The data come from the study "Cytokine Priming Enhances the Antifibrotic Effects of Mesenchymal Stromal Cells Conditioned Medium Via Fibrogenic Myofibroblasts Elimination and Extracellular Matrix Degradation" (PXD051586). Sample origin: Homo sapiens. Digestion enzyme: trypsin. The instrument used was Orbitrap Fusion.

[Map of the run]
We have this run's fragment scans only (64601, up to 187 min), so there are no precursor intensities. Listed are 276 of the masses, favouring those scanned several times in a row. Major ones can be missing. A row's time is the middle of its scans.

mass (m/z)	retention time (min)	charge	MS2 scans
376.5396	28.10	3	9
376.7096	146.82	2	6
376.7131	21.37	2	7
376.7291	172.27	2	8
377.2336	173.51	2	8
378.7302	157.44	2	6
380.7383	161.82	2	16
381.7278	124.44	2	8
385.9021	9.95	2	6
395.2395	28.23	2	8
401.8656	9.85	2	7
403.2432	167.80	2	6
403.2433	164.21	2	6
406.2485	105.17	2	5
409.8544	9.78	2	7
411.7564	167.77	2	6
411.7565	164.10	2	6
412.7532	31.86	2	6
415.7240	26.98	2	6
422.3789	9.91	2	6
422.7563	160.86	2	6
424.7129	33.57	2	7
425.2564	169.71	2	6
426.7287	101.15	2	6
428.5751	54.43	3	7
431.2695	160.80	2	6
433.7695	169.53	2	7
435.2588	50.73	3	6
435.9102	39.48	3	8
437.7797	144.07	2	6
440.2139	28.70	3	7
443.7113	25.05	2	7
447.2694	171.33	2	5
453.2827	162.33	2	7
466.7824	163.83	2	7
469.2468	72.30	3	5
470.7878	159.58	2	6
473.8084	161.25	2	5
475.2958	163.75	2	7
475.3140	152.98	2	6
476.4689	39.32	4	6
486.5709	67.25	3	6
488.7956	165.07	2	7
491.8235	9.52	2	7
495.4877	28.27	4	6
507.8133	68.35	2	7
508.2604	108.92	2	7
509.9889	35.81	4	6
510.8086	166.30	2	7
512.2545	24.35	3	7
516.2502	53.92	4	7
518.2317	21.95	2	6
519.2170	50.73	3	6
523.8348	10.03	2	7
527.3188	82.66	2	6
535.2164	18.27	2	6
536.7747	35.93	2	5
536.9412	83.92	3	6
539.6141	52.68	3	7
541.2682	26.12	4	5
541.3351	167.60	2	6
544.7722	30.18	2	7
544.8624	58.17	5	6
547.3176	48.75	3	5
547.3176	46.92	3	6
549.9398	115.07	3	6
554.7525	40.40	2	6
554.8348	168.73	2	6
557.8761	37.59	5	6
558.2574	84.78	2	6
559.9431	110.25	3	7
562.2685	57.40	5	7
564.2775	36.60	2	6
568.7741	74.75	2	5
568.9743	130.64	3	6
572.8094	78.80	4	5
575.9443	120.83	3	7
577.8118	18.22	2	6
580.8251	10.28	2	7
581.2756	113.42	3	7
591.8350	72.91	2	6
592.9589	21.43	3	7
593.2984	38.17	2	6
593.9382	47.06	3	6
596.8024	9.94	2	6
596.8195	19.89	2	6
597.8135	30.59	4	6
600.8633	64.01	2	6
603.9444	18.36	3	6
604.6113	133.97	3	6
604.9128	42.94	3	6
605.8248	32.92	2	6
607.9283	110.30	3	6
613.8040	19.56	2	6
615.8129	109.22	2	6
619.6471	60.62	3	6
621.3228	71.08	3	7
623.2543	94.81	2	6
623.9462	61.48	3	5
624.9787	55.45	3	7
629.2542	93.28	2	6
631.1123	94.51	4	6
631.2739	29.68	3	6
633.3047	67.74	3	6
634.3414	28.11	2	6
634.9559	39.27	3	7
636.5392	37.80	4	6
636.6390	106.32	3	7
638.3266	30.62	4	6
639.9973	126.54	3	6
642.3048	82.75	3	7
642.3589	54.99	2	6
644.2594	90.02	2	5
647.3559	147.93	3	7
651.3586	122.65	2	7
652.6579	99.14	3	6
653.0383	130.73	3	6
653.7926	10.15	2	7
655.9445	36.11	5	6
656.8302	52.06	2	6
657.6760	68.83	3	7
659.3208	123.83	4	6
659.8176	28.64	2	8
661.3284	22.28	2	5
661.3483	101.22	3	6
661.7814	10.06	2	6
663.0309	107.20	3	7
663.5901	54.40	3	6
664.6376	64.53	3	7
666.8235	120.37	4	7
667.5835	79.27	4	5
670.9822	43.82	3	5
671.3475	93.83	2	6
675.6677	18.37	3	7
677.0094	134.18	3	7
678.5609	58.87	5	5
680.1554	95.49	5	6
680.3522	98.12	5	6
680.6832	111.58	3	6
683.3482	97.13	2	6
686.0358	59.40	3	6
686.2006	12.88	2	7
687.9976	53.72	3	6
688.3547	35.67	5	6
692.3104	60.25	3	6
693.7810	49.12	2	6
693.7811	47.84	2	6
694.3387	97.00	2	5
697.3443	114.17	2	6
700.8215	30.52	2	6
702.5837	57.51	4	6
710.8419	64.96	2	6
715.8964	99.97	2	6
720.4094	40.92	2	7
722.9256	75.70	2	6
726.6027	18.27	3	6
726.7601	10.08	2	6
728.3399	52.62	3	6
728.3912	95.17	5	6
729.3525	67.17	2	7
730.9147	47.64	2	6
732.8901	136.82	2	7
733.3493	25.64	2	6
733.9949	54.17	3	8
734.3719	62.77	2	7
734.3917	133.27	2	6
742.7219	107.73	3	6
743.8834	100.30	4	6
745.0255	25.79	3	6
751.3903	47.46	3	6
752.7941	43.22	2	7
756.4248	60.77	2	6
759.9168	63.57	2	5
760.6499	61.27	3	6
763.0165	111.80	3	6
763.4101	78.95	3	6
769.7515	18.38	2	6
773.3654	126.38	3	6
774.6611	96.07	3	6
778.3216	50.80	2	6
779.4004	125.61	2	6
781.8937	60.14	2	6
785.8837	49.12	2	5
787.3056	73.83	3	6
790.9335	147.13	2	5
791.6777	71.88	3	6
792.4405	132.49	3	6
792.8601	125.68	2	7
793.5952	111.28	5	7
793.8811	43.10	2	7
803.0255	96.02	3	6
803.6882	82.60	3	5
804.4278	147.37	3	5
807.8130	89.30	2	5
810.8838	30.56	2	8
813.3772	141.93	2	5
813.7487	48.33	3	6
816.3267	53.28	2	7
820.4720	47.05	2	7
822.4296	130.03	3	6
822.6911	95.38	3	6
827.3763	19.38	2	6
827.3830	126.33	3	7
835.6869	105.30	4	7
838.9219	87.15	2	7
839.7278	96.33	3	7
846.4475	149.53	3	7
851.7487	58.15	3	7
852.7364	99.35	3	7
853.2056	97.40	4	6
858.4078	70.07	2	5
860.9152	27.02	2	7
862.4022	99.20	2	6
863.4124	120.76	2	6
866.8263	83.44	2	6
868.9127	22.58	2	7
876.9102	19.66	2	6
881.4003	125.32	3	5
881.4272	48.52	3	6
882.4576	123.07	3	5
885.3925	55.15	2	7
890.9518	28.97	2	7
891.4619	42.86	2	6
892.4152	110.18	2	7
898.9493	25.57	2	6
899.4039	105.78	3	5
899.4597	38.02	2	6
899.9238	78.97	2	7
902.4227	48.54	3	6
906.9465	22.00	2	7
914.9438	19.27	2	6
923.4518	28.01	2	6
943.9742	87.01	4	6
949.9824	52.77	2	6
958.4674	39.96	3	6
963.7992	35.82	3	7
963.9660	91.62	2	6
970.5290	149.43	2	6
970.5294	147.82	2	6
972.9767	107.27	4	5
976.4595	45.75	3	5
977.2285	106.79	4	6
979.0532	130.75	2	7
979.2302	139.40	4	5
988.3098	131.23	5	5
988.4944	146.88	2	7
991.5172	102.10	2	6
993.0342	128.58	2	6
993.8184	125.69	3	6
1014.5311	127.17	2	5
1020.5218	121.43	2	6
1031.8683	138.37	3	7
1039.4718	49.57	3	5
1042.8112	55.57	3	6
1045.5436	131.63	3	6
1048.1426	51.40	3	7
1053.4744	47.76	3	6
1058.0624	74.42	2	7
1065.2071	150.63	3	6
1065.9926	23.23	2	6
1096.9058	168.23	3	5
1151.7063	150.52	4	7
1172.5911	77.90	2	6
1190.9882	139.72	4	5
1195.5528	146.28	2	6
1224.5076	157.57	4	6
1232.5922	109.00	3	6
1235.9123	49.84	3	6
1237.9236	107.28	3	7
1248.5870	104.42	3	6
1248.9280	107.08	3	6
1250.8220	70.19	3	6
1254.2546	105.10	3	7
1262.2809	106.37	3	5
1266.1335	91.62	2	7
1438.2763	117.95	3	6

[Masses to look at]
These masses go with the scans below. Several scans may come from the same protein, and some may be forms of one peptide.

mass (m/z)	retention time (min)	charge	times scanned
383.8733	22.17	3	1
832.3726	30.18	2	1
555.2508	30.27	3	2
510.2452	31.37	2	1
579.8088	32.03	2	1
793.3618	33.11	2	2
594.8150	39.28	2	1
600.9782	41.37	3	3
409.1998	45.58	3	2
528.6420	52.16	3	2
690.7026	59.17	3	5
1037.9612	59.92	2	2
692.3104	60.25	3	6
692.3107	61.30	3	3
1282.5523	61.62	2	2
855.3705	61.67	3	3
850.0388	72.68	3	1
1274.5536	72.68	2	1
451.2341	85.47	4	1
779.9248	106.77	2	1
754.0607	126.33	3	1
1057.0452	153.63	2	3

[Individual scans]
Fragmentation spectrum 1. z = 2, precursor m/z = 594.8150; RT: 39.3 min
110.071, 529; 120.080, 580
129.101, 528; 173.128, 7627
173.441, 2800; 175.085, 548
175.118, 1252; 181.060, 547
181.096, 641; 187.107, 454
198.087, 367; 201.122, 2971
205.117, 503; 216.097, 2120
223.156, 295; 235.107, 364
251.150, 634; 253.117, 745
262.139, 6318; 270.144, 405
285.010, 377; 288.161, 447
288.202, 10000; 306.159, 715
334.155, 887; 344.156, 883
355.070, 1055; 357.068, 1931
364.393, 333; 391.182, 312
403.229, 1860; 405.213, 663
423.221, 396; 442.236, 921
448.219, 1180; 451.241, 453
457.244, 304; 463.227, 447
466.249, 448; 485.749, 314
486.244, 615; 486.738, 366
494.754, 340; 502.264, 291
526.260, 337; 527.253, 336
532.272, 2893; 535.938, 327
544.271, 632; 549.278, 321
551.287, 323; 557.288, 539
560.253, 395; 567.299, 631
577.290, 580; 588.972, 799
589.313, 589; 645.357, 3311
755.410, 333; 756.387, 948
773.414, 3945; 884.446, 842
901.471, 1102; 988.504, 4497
Best match: SLSQQIEN[+0.9840]IR (99%)
Protein: Collagen alpha-1(I) chain (COL1A1, P02452)
Marked peaks: 288.20 y2, 173.13 a2, 988.50 y8, 773.41 y6, 645.36 y5, 201.12 b2, 532.27 y4, 216.10 int. SQ, 403.23 y3, 175.12 y1, 901.47 y7, 756.39 y6-NH3, 442.24 y7-H2O^2, 344.16 int. SQQ, 884.45 y7-NH3, 544.27 b5, 486.24 y8-NH3^2, 451.24 y7^2, 270.14 b3-H2O, 198.09 int. SQ-H2O, 494.75 y8^2, 526.26 b5-H2O, 755.41 y6-H2O, 485.75 y8-H2O^2

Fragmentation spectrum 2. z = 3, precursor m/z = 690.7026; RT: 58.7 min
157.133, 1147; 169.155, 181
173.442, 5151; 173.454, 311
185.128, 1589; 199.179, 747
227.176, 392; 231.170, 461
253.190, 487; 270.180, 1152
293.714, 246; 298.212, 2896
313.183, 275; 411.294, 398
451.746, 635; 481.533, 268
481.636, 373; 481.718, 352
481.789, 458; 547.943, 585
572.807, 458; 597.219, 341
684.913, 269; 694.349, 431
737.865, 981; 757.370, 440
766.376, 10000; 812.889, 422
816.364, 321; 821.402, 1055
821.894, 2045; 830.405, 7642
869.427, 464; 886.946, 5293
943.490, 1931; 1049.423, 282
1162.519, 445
Best match: ALLLQGSNEIEIRAEGNSR (90%)
Protein: Collagen alpha-1(I) chain (COL1A1, P02452)
Marked peaks: 766.38 y14^2, 830.41 y15^2, 886.95 y16^2, 298.21 b3, 821.89 y15-NH3^2, 943.49 y17^2, 185.13 b2, 157.13 a2, 821.40 y15-H2O^2, 737.87 y13^2, 199.18 int. LL-CO, 451.75 y8^2, 572.81 y10^2, 757.37 y14-H2O^2, 694.35 y12^2, 411.29 b4, 227.18 int. LL

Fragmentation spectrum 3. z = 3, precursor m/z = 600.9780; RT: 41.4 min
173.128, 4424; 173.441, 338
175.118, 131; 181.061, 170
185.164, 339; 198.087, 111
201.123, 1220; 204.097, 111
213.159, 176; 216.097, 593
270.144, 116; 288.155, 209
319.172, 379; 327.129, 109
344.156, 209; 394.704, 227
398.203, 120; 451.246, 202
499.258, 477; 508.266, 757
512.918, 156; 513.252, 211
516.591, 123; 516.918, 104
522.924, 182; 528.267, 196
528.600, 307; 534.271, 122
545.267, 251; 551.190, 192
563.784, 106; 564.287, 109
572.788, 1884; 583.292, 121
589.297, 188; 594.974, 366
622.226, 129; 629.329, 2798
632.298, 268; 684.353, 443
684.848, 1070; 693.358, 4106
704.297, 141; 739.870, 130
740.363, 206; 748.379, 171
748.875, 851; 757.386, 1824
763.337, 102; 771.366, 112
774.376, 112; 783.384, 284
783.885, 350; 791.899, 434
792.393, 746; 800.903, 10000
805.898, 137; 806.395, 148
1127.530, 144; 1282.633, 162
Compared with scan 1, this peptide measures about 612.30 Da heavier. The peaks in common include scan 1's b2 and y1. Moved by the same mass, divided by the ion's charge: scan 1's y7^2 to 757.39 (y13^2 here), y8^2 to 800.90 (y14^2 here).
Best match: SLSQQIENIRSPEGSR (99%)
Protein: Collagen alpha-1(I) chain (COL1A1, P02452)
Marked peaks: 800.90 y14^2, 173.13 a2, 693.36 y12^2, 629.33 y11^2, 572.79 y10^2, 757.39 y13^2, 201.12 b2, 684.85 y12-NH3^2, 748.88 y13-NH3^2, 508.27 y9^2, 792.39 y14-NH3^2, 216.10 y4-NH3^2, 499.26 y9-H2O^2, 684.35 y12-H2O^2, 791.90 y14-H2O^2, 319.17 y3, 594.97 precursor-H2O^3, 632.30 y6, 545.27 y5, 394.70 y7^2, 288.16 b3, 344.16 int. SQQ, 451.25 y8^2, 748.38 y13-H2O^2, 175.12 y1, 534.27 y14^3, 398.20 b4-H2O, 270.14 b3-H2O, 771.37 y7-NH3, 564.29 y10-H2O^2+i, 563.78 y10-H2O^2

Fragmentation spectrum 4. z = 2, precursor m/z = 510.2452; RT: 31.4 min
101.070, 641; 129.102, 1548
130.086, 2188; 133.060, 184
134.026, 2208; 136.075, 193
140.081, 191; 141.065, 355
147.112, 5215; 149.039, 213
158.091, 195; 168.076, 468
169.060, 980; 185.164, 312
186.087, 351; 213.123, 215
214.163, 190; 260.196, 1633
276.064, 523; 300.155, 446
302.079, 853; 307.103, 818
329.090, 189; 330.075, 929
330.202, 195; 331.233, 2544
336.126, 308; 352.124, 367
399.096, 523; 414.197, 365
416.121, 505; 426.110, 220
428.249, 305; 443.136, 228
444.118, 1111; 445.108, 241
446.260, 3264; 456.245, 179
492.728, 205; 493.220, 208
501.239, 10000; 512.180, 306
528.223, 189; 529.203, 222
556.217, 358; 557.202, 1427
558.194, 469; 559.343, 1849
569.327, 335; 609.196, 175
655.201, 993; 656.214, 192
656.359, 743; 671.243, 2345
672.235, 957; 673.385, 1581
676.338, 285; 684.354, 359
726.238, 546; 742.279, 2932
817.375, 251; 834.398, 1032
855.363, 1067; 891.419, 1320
Best match: QGC[+58.0055]NLDAIK (99%)
Protein: Collagen alpha-1(I) chain (COL1A1, P02452)
Marked peaks: 501.24 precursor-H2O^2, 147.11 y1, 446.26 y4, 742.28 b7-H2O, 331.23 y3, 671.24 b6-H2O, 130.09 y1-NH3, 559.34 y5, 260.20 y2, 673.39 y6, 129.10 y1-H2O, 557.20 b5-NH3, 891.42 y8, 444.12 b4-NH3, 855.36 b8-H2O, 834.40 y7, 169.06 b2-NH3, 330.08 b3-NH3, 656.36 y6-NH3, 101.07 a1, 276.06 int. C[+58.0055]N, 168.08 b2-H2O, 300.16 int. LDA, 414.20 int. NLDA, 556.22 b5-H2O, 186.09 b2, 428.25 y4-H2O, 817.38 y7-NH3, 443.14 b4-H2O, 158.09 a2, 329.09 b3-H2O

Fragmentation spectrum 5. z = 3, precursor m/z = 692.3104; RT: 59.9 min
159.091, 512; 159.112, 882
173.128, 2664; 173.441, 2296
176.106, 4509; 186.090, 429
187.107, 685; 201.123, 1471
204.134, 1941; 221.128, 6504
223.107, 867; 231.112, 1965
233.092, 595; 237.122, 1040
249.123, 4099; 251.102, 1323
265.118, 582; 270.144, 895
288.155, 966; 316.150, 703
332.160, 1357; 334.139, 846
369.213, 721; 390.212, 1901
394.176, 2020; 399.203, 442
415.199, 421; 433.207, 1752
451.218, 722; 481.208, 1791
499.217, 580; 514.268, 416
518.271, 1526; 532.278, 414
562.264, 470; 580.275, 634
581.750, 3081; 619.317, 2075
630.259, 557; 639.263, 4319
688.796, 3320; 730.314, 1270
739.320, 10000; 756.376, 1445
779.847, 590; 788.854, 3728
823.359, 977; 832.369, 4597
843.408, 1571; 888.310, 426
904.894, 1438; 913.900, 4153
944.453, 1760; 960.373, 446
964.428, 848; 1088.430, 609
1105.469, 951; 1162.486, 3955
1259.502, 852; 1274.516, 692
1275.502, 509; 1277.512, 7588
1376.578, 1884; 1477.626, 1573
Best match: FTYSVTVDGC[+58.0055]TSHTGAWGK (99%)
Protein: Collagen alpha-1(I) chain (COL1A1, P02452)
Marked peaks: 739.32 y14^2, 1277.51 y12, 221.13 a2, 832.37 y16^2, 639.26 y12^2, 913.90 y17^2, 249.12 b2, 1162.49 y11, 788.85 y15^2, 688.80 y13^2, 581.75 y11^2, 173.13 int. VT-CO, 619.32 y6, 394.18 b3-H2O, 231.11 b2-H2O, 204.13 y2, 390.21 y3, 1376.58 y13, 481.21 b4-H2O, 944.45 y9, 1477.63 y14, 843.41 y8, 518.27 y5, 201.12 int. VT, 756.38 y7, 904.89 y17-H2O^2, 251.10 int. YS, 730.31 y14-H2O^2, 237.12 int. TY-CO, 823.36 y16-H2O^2, 288.16 int. SVT, 1105.47 y10, 270.14 int. SVT-H2O, 223.11 int. YS-CO, 1259.50 y12-H2O, 964.43 y18^2, 451.22 int. TYSV, 316.15 int. TVD, 187.11 y2-NH3, 580.28 b5-H2O, 233.09 int. YS-H2O, 779.85 y15-H2O^2, 265.12 int. TY, 499.22 b4, 630.26 y12-H2O^2, 159.09 immonium W

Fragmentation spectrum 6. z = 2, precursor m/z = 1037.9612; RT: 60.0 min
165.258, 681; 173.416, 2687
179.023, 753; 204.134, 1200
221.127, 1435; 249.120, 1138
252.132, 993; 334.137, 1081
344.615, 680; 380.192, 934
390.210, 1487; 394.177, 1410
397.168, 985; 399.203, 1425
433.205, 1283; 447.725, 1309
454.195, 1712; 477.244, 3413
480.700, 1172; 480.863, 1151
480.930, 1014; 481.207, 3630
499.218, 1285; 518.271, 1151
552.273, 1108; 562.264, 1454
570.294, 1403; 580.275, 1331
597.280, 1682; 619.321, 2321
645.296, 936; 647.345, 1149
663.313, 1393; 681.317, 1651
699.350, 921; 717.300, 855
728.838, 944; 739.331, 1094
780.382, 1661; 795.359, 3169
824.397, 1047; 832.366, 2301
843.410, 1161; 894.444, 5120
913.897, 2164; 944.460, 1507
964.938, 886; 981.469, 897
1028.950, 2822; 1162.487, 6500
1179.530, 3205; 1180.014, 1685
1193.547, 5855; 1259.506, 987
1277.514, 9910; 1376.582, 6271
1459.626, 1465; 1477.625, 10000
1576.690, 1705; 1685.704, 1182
The same neutral mass as scan 5, at another charge and at about the same time. The peaks in common include that scan's y9, y11, y12, y13, y14, y14^2, y16^2 and y17^2.
Best match: FTYSVTVDGC[+58.0055]TSHTGAWGK (99%)
Protein: Collagen alpha-1(I) chain (COL1A1, P02452)
Marked peaks: 1477.63 y14, 1277.51 y12, 1162.49 y11, 1376.58 y13, 481.21 b4-H2O, 1028.95 precursor-H2O^2, 619.32 y6, 832.37 y16^2, 913.90 y17^2, 1576.69 y15, 780.38 b7-H2O, 681.32 b6-H2O, 944.46 y9, 390.21 y3, 1459.63 y14-H2O, 221.13 a2, 394.18 b3-H2O, 580.28 b5-H2O, 499.22 b4, 204.13 y2, 1685.70 b16, 843.41 y8, 518.27 y5, 249.12 b2, 739.33 y14^2, 1259.51 y12-H2O

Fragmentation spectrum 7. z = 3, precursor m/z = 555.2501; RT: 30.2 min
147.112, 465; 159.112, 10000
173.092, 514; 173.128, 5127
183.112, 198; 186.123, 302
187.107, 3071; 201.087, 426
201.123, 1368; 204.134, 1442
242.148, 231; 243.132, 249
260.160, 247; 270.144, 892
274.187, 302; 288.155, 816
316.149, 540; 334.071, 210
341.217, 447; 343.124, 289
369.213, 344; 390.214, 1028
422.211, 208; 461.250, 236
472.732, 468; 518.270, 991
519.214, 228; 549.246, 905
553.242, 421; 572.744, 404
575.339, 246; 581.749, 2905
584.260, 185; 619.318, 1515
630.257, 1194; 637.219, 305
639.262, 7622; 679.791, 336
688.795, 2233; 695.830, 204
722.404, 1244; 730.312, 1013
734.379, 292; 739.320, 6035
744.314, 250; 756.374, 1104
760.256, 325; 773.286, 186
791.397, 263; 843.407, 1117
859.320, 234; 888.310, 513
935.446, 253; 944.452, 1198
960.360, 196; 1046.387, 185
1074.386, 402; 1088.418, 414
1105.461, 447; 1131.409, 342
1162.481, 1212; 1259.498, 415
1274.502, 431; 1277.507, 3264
Against scan 6, the neutral mass is about 411.18 Da lighter. Recurring here: that scan's y3, y5, y6, y8, y9, y11, y12 and y14^2.
Best match: SVTVDGC[+58.0055]TSHTGAWGK (99%)
Protein: Collagen alpha-1(I) chain (COL1A1, P02452)
Marked peaks: 159.11 a2, 639.26 y12^2, 739.32 y14^2, 173.13 int. VT-CO, 1277.51 y12, 187.11 b2, 581.75 y11^2, 688.80 y13^2, 619.32 y6, 204.13 y2, 201.12 int. VT, 1162.48 y11, 944.45 y9, 630.26 y12-H2O^2, 843.41 y8, 756.37 y7, 390.21 y3, 730.31 y14-H2O^2, 518.27 y5, 549.25 precursor-H2O^3, 270.14 b3-H2O, 288.16 b3, 316.15 int. TVD, 472.73 y9^2, 147.11 y1, 1105.46 y10, 553.24 y10^2, 1259.50 y12-H2O, 572.74 y11-H2O^2, 369.21 b4-H2O, 679.79 y13-H2O^2, 186.12 y2-H2O, 260.16 a3, 461.25 y4, 334.07 int. DGC[+58.0055], 422.21 y8^2, 183.11 int. VT-H2O

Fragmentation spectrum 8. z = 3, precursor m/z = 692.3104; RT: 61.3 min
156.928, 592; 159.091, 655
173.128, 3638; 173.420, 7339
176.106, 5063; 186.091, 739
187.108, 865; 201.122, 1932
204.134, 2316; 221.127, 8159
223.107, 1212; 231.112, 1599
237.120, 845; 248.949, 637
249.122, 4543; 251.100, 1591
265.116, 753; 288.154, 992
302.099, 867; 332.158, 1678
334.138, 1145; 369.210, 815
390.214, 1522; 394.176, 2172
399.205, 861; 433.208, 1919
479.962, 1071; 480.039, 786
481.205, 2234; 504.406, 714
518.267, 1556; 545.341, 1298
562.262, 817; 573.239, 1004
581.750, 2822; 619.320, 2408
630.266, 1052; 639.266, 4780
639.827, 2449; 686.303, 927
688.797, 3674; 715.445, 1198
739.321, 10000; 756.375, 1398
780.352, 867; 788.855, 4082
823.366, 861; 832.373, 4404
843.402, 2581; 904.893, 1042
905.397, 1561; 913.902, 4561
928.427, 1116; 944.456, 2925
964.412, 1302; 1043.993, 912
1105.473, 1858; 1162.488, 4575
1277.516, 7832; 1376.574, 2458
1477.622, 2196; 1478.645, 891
Same precursor as scan 5. Recurring here: scan 5's y13, y13^2, y14, y14^2, y15^2, y16^2, y17^2 and y18^2.
Best match: FTYSVTVDGC[+58.0055]TSHTGAWGK (99%)
Protein: Collagen alpha-1(I) chain (COL1A1, P02452)
Marked peaks: 739.32 y14^2, 221.13 a2, 1277.52 y12, 639.27 y12^2, 1162.49 y11, 913.90 y17^2, 249.12 b2, 832.37 y16^2, 788.86 y15^2, 688.80 y13^2, 173.13 int. VT-CO, 944.46 y9, 581.75 y11^2, 843.40 y8, 1376.57 y13, 619.32 y6, 204.13 y2, 481.21 b4-H2O, 1477.62 y14, 394.18 b3-H2O, 201.12 int. VT, 1105.47 y10, 231.11 b2-H2O, 251.10 int. YS, 905.40 y17-NH3^2, 518.27 y5, 390.21 y3, 756.38 y7, 964.41 y18^2, 223.11 int. YS-CO, 630.27 y12-H2O^2, 904.89 y17-H2O^2, 573.24 y11-NH3^2, 288.15 int. SVT, 686.30 precursor-H2O^3, 780.35 y15-NH3^2, 187.11 y2-NH3, 823.37 y16-H2O^2, 265.12 int. TY, 159.09 immonium W

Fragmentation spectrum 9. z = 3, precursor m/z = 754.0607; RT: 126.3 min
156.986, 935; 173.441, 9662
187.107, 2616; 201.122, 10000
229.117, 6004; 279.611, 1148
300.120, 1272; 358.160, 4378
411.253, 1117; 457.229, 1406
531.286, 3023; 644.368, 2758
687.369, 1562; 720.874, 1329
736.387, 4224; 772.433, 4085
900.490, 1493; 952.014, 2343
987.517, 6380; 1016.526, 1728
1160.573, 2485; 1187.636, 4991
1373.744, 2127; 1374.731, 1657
Best match: DLEVDTTLK[+58.0055]SLSQQIENIR (75%)
Protein: Collagen alpha-1(I) chain (COL1A1, P02452), if the peptide is right
Marked peaks: 201.12 a2, 987.52 y8, 229.12 b2, 1187.64 y10, 358.16 b3, 772.43 y6, 531.29 y4, 644.37 y5, 1160.57 b10, 952.01 y16^2, 1373.74 y11, 1016.53 y17^2, 687.37 y11^2, 900.49 y7, 457.23 b4

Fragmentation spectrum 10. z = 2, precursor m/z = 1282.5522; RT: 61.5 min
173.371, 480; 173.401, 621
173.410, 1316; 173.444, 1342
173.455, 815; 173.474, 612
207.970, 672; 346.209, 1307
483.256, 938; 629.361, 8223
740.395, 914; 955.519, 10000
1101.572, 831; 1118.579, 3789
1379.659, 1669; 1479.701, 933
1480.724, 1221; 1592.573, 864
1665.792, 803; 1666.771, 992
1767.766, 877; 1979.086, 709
Best match: VFC[+58.0055]NM[+15.9949]ETGETC[+58.0055]VYPTQPSVAQK (90%)
Protein: Collagen alpha-1(I) chain (COL1A1, P02452)
Marked peaks: 955.52 y9, 629.36 y6, 1118.58 y10, 346.21 y3, 483.26 int. PSVAQ, 1479.70 y13, 740.40 y7-NH3, 1592.57 b13-NH3, 1101.57 y10-NH3, 1665.79 y15

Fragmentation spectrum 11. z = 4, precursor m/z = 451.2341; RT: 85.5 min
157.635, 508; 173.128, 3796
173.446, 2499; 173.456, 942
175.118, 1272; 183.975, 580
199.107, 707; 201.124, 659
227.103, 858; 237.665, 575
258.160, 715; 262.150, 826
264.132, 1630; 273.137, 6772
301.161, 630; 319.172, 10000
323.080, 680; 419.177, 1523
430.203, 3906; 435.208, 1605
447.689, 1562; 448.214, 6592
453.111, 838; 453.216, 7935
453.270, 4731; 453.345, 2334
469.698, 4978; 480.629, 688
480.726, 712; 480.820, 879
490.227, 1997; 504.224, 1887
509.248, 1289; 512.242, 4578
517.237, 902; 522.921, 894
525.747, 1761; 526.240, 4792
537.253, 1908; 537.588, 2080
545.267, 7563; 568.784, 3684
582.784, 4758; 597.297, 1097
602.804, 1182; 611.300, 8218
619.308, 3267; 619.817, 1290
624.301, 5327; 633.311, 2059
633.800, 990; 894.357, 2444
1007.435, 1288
Best match: SLSQQIENIRSPEGSR isolated at M+1 (75%); or SLSQQIEN[+0.9840]IRSPEGSR (5%)
The 1 Da shift has two readings: isotope or deamidation.
Protein: Collagen alpha-1(I) chain (COL1A1, P02452)
Marked peaks, assuming the first: 319.17 y3, 545.27 y5, 273.14 y5^2, 448.21 y4, 430.20 y4-H2O, 173.13 a2, 264.13 y5-H2O^2, 175.12 y1, 262.15 y2, 201.12 b2, 301.16 y3-H2O

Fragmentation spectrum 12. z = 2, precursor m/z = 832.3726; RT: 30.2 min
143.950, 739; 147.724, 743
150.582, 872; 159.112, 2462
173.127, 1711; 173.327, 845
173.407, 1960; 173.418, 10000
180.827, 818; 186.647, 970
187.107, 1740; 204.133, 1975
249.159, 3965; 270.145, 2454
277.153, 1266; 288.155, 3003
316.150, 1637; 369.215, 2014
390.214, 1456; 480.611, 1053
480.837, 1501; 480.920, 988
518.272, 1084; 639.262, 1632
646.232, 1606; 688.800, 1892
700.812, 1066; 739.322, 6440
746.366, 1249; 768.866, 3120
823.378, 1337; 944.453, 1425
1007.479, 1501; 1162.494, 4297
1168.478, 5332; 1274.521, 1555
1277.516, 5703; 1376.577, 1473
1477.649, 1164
The same neutral mass as scan 7, in a different charge state and at about the same time. The peaks in common include that scan's y3, y5, y9, y11, y12, y12^2, y13^2 and y14^2.
Best match: SVTVDGC[+58.0055]TSHTGAWGK (99%)
Protein: Collagen alpha-1(I) chain (COL1A1, P02452)
Marked peaks: 739.32 y14^2, 1277.52 y12, 1162.49 y11, 288.16 b3, 159.11 a2, 270.15 b3-H2O, 369.22 b4-H2O, 204.13 y2, 688.80 y13^2, 187.11 b2, 316.15 int. TVD, 639.26 y12^2, 1274.52 b13, 1376.58 y13, 390.21 y3, 944.45 y9, 823.38 precursor-H2O^2, 1477.65 y14, 518.27 y5

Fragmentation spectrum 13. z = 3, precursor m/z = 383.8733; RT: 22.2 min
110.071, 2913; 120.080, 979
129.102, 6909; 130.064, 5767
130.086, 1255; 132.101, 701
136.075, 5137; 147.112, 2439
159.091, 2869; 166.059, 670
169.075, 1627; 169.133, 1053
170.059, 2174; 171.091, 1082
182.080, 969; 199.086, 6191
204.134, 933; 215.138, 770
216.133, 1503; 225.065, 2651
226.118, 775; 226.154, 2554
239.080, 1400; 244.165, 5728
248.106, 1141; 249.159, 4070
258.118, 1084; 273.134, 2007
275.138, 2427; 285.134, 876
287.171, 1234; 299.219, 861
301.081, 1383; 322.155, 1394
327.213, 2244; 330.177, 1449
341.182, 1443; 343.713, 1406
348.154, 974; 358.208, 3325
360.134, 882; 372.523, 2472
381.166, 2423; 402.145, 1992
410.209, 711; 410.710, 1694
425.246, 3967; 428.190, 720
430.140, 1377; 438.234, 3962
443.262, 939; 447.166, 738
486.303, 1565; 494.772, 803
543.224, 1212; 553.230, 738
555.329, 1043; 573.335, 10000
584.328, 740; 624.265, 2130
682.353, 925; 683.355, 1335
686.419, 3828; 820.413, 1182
Best match: NWYISKNPK (99%)
Protein: Collagen alpha-1(I) chain (COL1A1, P02452)
Marked peaks: 573.34 y5, 129.10 y1-H2O, 244.17 y2, 136.08 immonium Y, 425.25 y7^2, 686.42 y6, 358.21 y3, 159.09 immonium W, 226.15 y2-H2O, 147.11 y1, 273.13 a2, 486.30 y4, 330.18 int. SKN, 341.18 y3-NH3, 343.71 y6^2, 130.09 y1-NH3, 287.17 y5^2, 555.33 y5-H2O, 443.26 int. ISKN, 447.17 b3-NH3

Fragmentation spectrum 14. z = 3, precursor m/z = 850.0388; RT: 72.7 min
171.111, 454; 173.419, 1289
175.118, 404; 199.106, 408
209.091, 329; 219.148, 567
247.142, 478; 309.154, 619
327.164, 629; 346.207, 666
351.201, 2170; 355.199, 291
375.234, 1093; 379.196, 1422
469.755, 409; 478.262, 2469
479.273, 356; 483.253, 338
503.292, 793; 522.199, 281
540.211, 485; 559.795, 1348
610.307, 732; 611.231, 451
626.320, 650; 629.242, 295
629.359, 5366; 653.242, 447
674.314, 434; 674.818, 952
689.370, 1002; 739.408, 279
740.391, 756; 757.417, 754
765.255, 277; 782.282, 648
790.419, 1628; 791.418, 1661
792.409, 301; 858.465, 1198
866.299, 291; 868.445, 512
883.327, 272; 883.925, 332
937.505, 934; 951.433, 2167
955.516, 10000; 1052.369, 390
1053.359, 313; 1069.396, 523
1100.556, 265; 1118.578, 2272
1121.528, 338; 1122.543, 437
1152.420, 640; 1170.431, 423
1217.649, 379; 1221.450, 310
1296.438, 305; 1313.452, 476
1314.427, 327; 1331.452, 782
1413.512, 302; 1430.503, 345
Relative to scan 10, this peptide measures about 16.00 Da lighter. Recurring here: scan 10's y3, y6, y9 and y10.
Best match: VFC[+58.0055]NMETGETC[+58.0055]VYPTQPSVAQK (99%)
Protein: Collagen alpha-1(I) chain (COL1A1, P02452)
Marked peaks: 955.52 y9, 629.36 y6, 478.26 y9^2, 1118.58 y10, 559.80 y10^2, 858.47 y8, 937.51 y9-H2O, 1331.45 b11, 740.39 y7-NH3, 757.42 y7, 346.21 y3, 782.28 b6, 1152.42 b10-H2O, 327.16 int. PTQ, 309.15 int. PTQ-H2O, 219.15 a2, 1069.40 b9, 247.14 b2, 1313.45 b11-H2O, 171.11 int. VA, 653.24 b5, 1170.43 b10, 199.11 int. PT, 1052.37 b9-NH3, 1217.65 y11, 483.25 int. PSVAQ, 1314.43 b11-NH3, 866.30 b7-NH3, 355.20 int. PSVA, 522.20 b4, 739.41 y7-H2O, 765.26 b6-NH3, 883.33 b7

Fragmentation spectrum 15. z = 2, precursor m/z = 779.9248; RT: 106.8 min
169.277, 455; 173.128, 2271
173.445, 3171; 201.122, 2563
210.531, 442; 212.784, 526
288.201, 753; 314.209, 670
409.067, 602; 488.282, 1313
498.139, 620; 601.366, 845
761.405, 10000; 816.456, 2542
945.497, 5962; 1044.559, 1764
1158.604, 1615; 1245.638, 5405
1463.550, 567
Best match: SLISNVESQLAEIR (99%)
Marked peaks: 945.50 y8, 1245.64 y11, 201.12 b2, 816.46 y7, 173.13 a2, 1044.56 y9, 1158.60 y10, 488.28 y4, 601.37 y5, 288.20 y2, 314.21 b3

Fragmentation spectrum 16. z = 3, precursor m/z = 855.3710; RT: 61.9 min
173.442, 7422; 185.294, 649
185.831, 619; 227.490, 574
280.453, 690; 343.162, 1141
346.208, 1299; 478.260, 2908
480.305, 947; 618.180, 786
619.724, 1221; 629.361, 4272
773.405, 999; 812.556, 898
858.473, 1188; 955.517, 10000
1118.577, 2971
Same neutral mass as scan 10, in a different charge state and at about the same time. The peaks in common include scan 10's y3, y6, y9 and y10.
Best match: VFC[+58.0055]NM[+15.9949]ETGETC[+58.0055]VYPTQPSVAQK (60%)
Protein: Collagen alpha-1(I) chain (COL1A1, P02452), if the peptide is right
Marked peaks: 955.52 y9, 629.36 y6, 1118.58 y10, 478.26 y9^2, 346.21 y3, 858.47 y8

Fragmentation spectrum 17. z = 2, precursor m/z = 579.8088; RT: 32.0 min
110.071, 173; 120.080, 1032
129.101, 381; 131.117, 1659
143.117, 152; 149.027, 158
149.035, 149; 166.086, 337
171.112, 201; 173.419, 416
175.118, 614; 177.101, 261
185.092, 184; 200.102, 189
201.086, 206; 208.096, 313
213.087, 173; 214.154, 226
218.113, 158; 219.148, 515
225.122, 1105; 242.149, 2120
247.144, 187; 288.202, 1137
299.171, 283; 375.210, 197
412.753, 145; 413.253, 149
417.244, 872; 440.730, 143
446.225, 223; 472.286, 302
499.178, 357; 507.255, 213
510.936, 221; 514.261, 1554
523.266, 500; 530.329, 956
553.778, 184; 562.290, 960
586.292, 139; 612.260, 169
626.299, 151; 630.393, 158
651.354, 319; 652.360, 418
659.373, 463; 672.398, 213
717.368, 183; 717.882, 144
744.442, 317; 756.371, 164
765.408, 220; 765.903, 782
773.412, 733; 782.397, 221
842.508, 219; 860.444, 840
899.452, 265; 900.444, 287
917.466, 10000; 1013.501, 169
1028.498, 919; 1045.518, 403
Best match: LQGSNEIEIR (99%)
Protein: Collagen alpha-1(I) chain (COL1A1, P02452)
Marked peaks: 917.47 y8, 242.15 b2, 514.26 y9-H2O^2, 288.20 y2, 225.12 b2-NH3, 530.33 y4, 1028.50 y9-NH3, 417.24 y3, 860.44 y7, 773.41 y6, 175.12 y1, 523.27 y9^2, 659.37 y5, 1045.52 y9, 900.44 y8-NH3, 299.17 b3, 899.45 y8-H2O, 214.15 a2, 612.26 b6-NH3

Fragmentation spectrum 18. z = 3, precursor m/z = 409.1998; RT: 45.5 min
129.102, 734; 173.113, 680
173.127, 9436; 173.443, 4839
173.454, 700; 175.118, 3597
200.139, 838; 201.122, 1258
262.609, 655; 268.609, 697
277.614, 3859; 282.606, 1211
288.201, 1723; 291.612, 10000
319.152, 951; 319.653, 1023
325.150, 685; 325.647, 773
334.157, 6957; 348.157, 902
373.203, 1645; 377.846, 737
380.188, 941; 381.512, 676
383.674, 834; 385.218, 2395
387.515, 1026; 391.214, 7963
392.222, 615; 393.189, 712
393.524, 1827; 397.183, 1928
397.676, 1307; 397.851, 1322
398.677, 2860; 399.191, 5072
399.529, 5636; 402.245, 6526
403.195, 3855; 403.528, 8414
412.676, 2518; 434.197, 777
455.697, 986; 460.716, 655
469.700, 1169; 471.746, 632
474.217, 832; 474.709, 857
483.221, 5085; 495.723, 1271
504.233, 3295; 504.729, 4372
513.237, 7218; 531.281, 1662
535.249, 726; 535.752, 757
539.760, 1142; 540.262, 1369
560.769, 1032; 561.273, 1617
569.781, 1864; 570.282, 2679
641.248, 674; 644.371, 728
Best match: none found

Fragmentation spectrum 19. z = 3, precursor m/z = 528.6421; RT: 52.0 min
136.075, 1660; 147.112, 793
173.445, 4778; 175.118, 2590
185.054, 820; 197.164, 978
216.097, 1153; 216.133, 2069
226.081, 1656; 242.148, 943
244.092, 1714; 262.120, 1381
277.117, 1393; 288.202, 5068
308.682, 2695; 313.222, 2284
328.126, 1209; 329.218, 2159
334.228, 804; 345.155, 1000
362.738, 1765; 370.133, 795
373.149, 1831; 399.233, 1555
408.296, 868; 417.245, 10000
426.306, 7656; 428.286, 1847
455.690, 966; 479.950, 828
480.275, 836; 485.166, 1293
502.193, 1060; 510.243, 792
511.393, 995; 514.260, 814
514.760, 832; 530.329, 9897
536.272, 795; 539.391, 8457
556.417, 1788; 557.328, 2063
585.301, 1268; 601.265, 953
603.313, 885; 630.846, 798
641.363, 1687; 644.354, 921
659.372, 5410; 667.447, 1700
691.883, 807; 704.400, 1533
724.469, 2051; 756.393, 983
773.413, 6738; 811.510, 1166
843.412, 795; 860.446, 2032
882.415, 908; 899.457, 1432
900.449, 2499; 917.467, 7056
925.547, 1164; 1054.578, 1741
Against scan 17, this peptide measures about 425.30 Da heavier. Recurring here: that scan's y1, y2, y3, y4, y5, y6, y7 and y8. Moved by the same mass: that scan's b2 to 667.45 (b6 here), b3 to 724.47 (b7 here).
Best match: KALLLQGSNEIEIR (99%)
Protein: Collagen alpha-1(I) chain (COL1A1, P02452)
Marked peaks: 417.25 y3, 530.33 y4, 539.39 b5, 426.31 b4, 917.47 y8, 773.41 y6, 659.37 y5, 288.20 y2, 175.12 y1, 313.22 b3, 724.47 b7, 860.45 y7, 362.74 b7^2, 1054.58 b10, 244.09 int. NE, 667.45 b6, 641.36 y5-H2O, 226.08 int. NE-H2O, 399.23 y3-H2O, 899.46 y8-H2O, 925.55 b9, 216.10 int. NE-CO, 511.39 a5, 756.39 y6-NH3, 242.15 int. LQ, 408.30 b4-H2O, 514.76 y9-H2O^2+i, 514.26 y9-H2O^2, 334.23 b6^2, 843.41 y7-NH3

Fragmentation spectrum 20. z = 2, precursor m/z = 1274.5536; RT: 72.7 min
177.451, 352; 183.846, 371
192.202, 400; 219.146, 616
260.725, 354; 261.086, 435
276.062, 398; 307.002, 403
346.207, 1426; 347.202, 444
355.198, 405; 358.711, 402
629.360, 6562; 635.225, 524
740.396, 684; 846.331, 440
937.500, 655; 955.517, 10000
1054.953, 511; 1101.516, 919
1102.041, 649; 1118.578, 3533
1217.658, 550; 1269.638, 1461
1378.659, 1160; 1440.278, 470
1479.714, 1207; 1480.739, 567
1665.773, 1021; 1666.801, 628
The same neutral mass as scan 14, in a different charge state and at about the same time. The peaks in common include scan 14's y3, y6, y9, y10 and y11.
Best match: VFC[+58.0055]NMETGETC[+58.0055]VYPTQPSVAQK (90%)
Protein: Collagen alpha-1(I) chain (COL1A1, P02452)
Marked peaks: 955.52 y9, 629.36 y6, 1118.58 y10, 346.21 y3, 1479.71 y13, 1378.66 y12, 1665.77 y15, 740.40 y7-NH3, 937.50 y9-H2O, 219.15 a2, 1217.66 y11, 635.23 b5-H2O, 355.20 int. PSVA, 276.06 int. C[+58.0055]N

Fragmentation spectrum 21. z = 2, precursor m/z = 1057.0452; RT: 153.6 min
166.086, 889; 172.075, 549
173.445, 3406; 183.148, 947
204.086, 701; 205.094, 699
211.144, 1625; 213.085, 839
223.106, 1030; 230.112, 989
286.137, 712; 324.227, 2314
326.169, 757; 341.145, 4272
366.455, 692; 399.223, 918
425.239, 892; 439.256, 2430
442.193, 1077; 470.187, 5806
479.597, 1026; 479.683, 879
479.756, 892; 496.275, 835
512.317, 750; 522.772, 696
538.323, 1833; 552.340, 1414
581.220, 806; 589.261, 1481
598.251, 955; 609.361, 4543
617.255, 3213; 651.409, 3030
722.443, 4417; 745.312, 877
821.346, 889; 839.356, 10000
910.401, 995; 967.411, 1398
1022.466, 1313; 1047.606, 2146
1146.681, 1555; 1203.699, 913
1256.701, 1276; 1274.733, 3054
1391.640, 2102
Best match: LPIIDVAPLDVGAPDQEFGF (99%)
Protein: Collagen alpha-1(I) chain (COL1A1, P02452)
Marked peaks: 839.36 y7, 470.19 int. PDQE, 609.36 int. PIIDVA, 722.44 b7, 341.15 int. PDQ, 617.26 int. PDQEF, 1274.73 b13, 651.41 b6, 439.26 int. PIID, 324.23 b3, 1047.61 b10, 1391.64 y13, 538.32 int. PIIDV, 211.14 b2, 1146.68 b11, 552.34 b5, 967.41 y9, 223.11 y2, 910.40 y8, 183.15 a2, 399.22 int. IDVA, 1203.70 b12, 425.24 int. PLDV, 821.35 y7-H2O, 166.09 y1, 213.09 int. PD, 326.17 int. PLD, 286.14 int. DVA

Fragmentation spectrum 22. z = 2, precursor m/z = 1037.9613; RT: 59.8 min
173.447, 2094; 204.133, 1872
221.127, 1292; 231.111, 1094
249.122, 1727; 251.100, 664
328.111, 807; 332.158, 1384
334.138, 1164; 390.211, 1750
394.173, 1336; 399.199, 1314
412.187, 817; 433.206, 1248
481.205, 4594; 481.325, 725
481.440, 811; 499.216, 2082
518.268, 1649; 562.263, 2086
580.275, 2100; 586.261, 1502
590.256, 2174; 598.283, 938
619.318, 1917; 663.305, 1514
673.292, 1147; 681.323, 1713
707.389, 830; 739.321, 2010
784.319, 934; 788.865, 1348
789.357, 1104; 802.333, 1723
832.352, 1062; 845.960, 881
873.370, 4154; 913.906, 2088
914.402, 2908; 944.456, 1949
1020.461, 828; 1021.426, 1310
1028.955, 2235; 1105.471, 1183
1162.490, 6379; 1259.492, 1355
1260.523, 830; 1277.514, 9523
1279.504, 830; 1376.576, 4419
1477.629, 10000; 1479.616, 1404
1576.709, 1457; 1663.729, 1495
Same precursor as scan 6 and at about the same time. Recurring here: that scan's y9, y11, y12, y13, y14, y14^2, y15 and y17^2.
Best match: FTYSVTVDGC[+58.0055]TSHTGAWGK (99%)
Protein: Collagen alpha-1(I) chain (COL1A1, P02452)
Marked peaks: 1477.63 y14, 1277.51 y12, 1162.49 y11, 481.21 b4-H2O, 1376.58 y13, 914.40 y17^2+i, 1028.96 precursor-H2O^2, 580.28 b5-H2O, 913.91 y17^2, 499.22 b4, 739.32 y14^2, 944.46 y9, 619.32 y6, 204.13 y2, 390.21 y3, 249.12 b2, 681.32 b6-H2O, 518.27 y5, 1663.73 y16, 1576.71 y15, 1259.49 y12-H2O, 394.17 b3-H2O, 221.13 a2, 1105.47 y10, 231.11 b2-H2O, 598.28 b5, 412.19 b3, 251.10 int. YS

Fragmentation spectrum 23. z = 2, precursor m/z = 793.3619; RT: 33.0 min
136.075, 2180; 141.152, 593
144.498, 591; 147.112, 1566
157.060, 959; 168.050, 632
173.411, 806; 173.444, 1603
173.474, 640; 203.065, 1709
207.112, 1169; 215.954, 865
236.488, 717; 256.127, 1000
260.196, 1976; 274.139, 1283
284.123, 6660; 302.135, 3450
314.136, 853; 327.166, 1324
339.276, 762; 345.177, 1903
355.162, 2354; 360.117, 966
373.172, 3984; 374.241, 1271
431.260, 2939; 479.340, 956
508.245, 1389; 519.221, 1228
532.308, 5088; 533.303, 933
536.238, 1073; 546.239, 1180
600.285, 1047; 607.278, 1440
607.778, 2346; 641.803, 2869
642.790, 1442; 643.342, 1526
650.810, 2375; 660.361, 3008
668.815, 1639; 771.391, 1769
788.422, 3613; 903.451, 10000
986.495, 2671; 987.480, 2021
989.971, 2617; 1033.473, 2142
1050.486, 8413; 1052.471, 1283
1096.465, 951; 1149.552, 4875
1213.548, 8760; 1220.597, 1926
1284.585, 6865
Best match: N[+0.9840]SVAYM[+15.9949]DQQTGNLK (99%)
Protein: Collagen alpha-1(I) chain (COL1A1, P02452)
Marked peaks: 903.45 y8, 1213.55 y10, 1050.49 y9, 1284.59 y11, 284.12 b3-H2O, 532.31 y5, 1149.55 y10-CH4SO, 373.17 b4, 788.42 y7, 302.14 b3, 660.36 y6, 431.26 y4, 355.16 b4-H2O, 136.08 immonium Y, 260.20 y2, 345.18 a4, 771.39 y7-NH3, 203.07 b2, 147.11 y1, 643.34 y6-NH3, 642.79 y11^2, 607.28 y10^2, 274.14 a3, 374.24 y3, 536.24 b5

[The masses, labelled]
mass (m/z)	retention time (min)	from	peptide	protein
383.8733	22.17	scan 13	NWYISKNPK	COL1A1
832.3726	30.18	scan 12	SVTVDGC[+58.0055]TSHTGAWGK	COL1A1
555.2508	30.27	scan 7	SVTVDGC[+58.0055]TSHTGAWGK	COL1A1
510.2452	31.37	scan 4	QGC[+58.0055]NLDAIK	COL1A1
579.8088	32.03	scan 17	LQGSNEIEIR	COL1A1
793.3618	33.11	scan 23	N[+0.9840]SVAYM[+15.9949]DQQTGNLK	COL1A1
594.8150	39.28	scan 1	SLSQQIEN[+0.9840]IR	COL1A1
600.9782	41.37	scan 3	SLSQQIENIRSPEGSR	COL1A1
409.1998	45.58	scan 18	unlabelled	-
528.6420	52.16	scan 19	KALLLQGSNEIEIR	COL1A1
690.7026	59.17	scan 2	ALLLQGSNEIEIRAEGNSR	COL1A1
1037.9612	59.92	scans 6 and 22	FTYSVTVDGC[+58.0055]TSHTGAWGK	COL1A1
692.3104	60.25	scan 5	FTYSVTVDGC[+58.0055]TSHTGAWGK	COL1A1
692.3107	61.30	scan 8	FTYSVTVDGC[+58.0055]TSHTGAWGK	COL1A1
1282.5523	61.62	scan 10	VFC[+58.0055]NM[+15.9949]ETGETC[+58.0055]VYPTQPSVAQK	COL1A1
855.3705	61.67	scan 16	VFC[+58.0055]NM[+15.9949]ETGETC[+58.0055]VYPTQPSVAQK (uncertain)	COL1A1, if the peptide is right
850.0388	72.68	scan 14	VFC[+58.0055]NMETGETC[+58.0055]VYPTQPSVAQK	COL1A1
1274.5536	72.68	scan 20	VFC[+58.0055]NMETGETC[+58.0055]VYPTQPSVAQK	COL1A1
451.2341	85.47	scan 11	SLSQQIENIRSPEGSR isolated at M+1 (uncertain)	COL1A1
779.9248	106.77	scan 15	SLISNVESQLAEIR	-
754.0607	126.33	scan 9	DLEVDTTLK[+58.0055]SLSQQIENIR (uncertain)	COL1A1, if the peptide is right
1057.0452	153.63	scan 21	LPIIDVAPLDVGAPDQEFGF	COL1A1

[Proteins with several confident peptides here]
- Scans 1, 2, 3, 4, 5, 6, 7, 8, 10, 11, 12, 13, 14, 17, 19, 20, 21, 22 and 23: 12 peptides of Collagen alpha-1(I) chain (COL1A1, P02452). These scans cover residues 1237-1252, 1280-1319, 1372-1424 and 1437-1456 of its 1464 residues. Scans 9 and 16 may belong here too.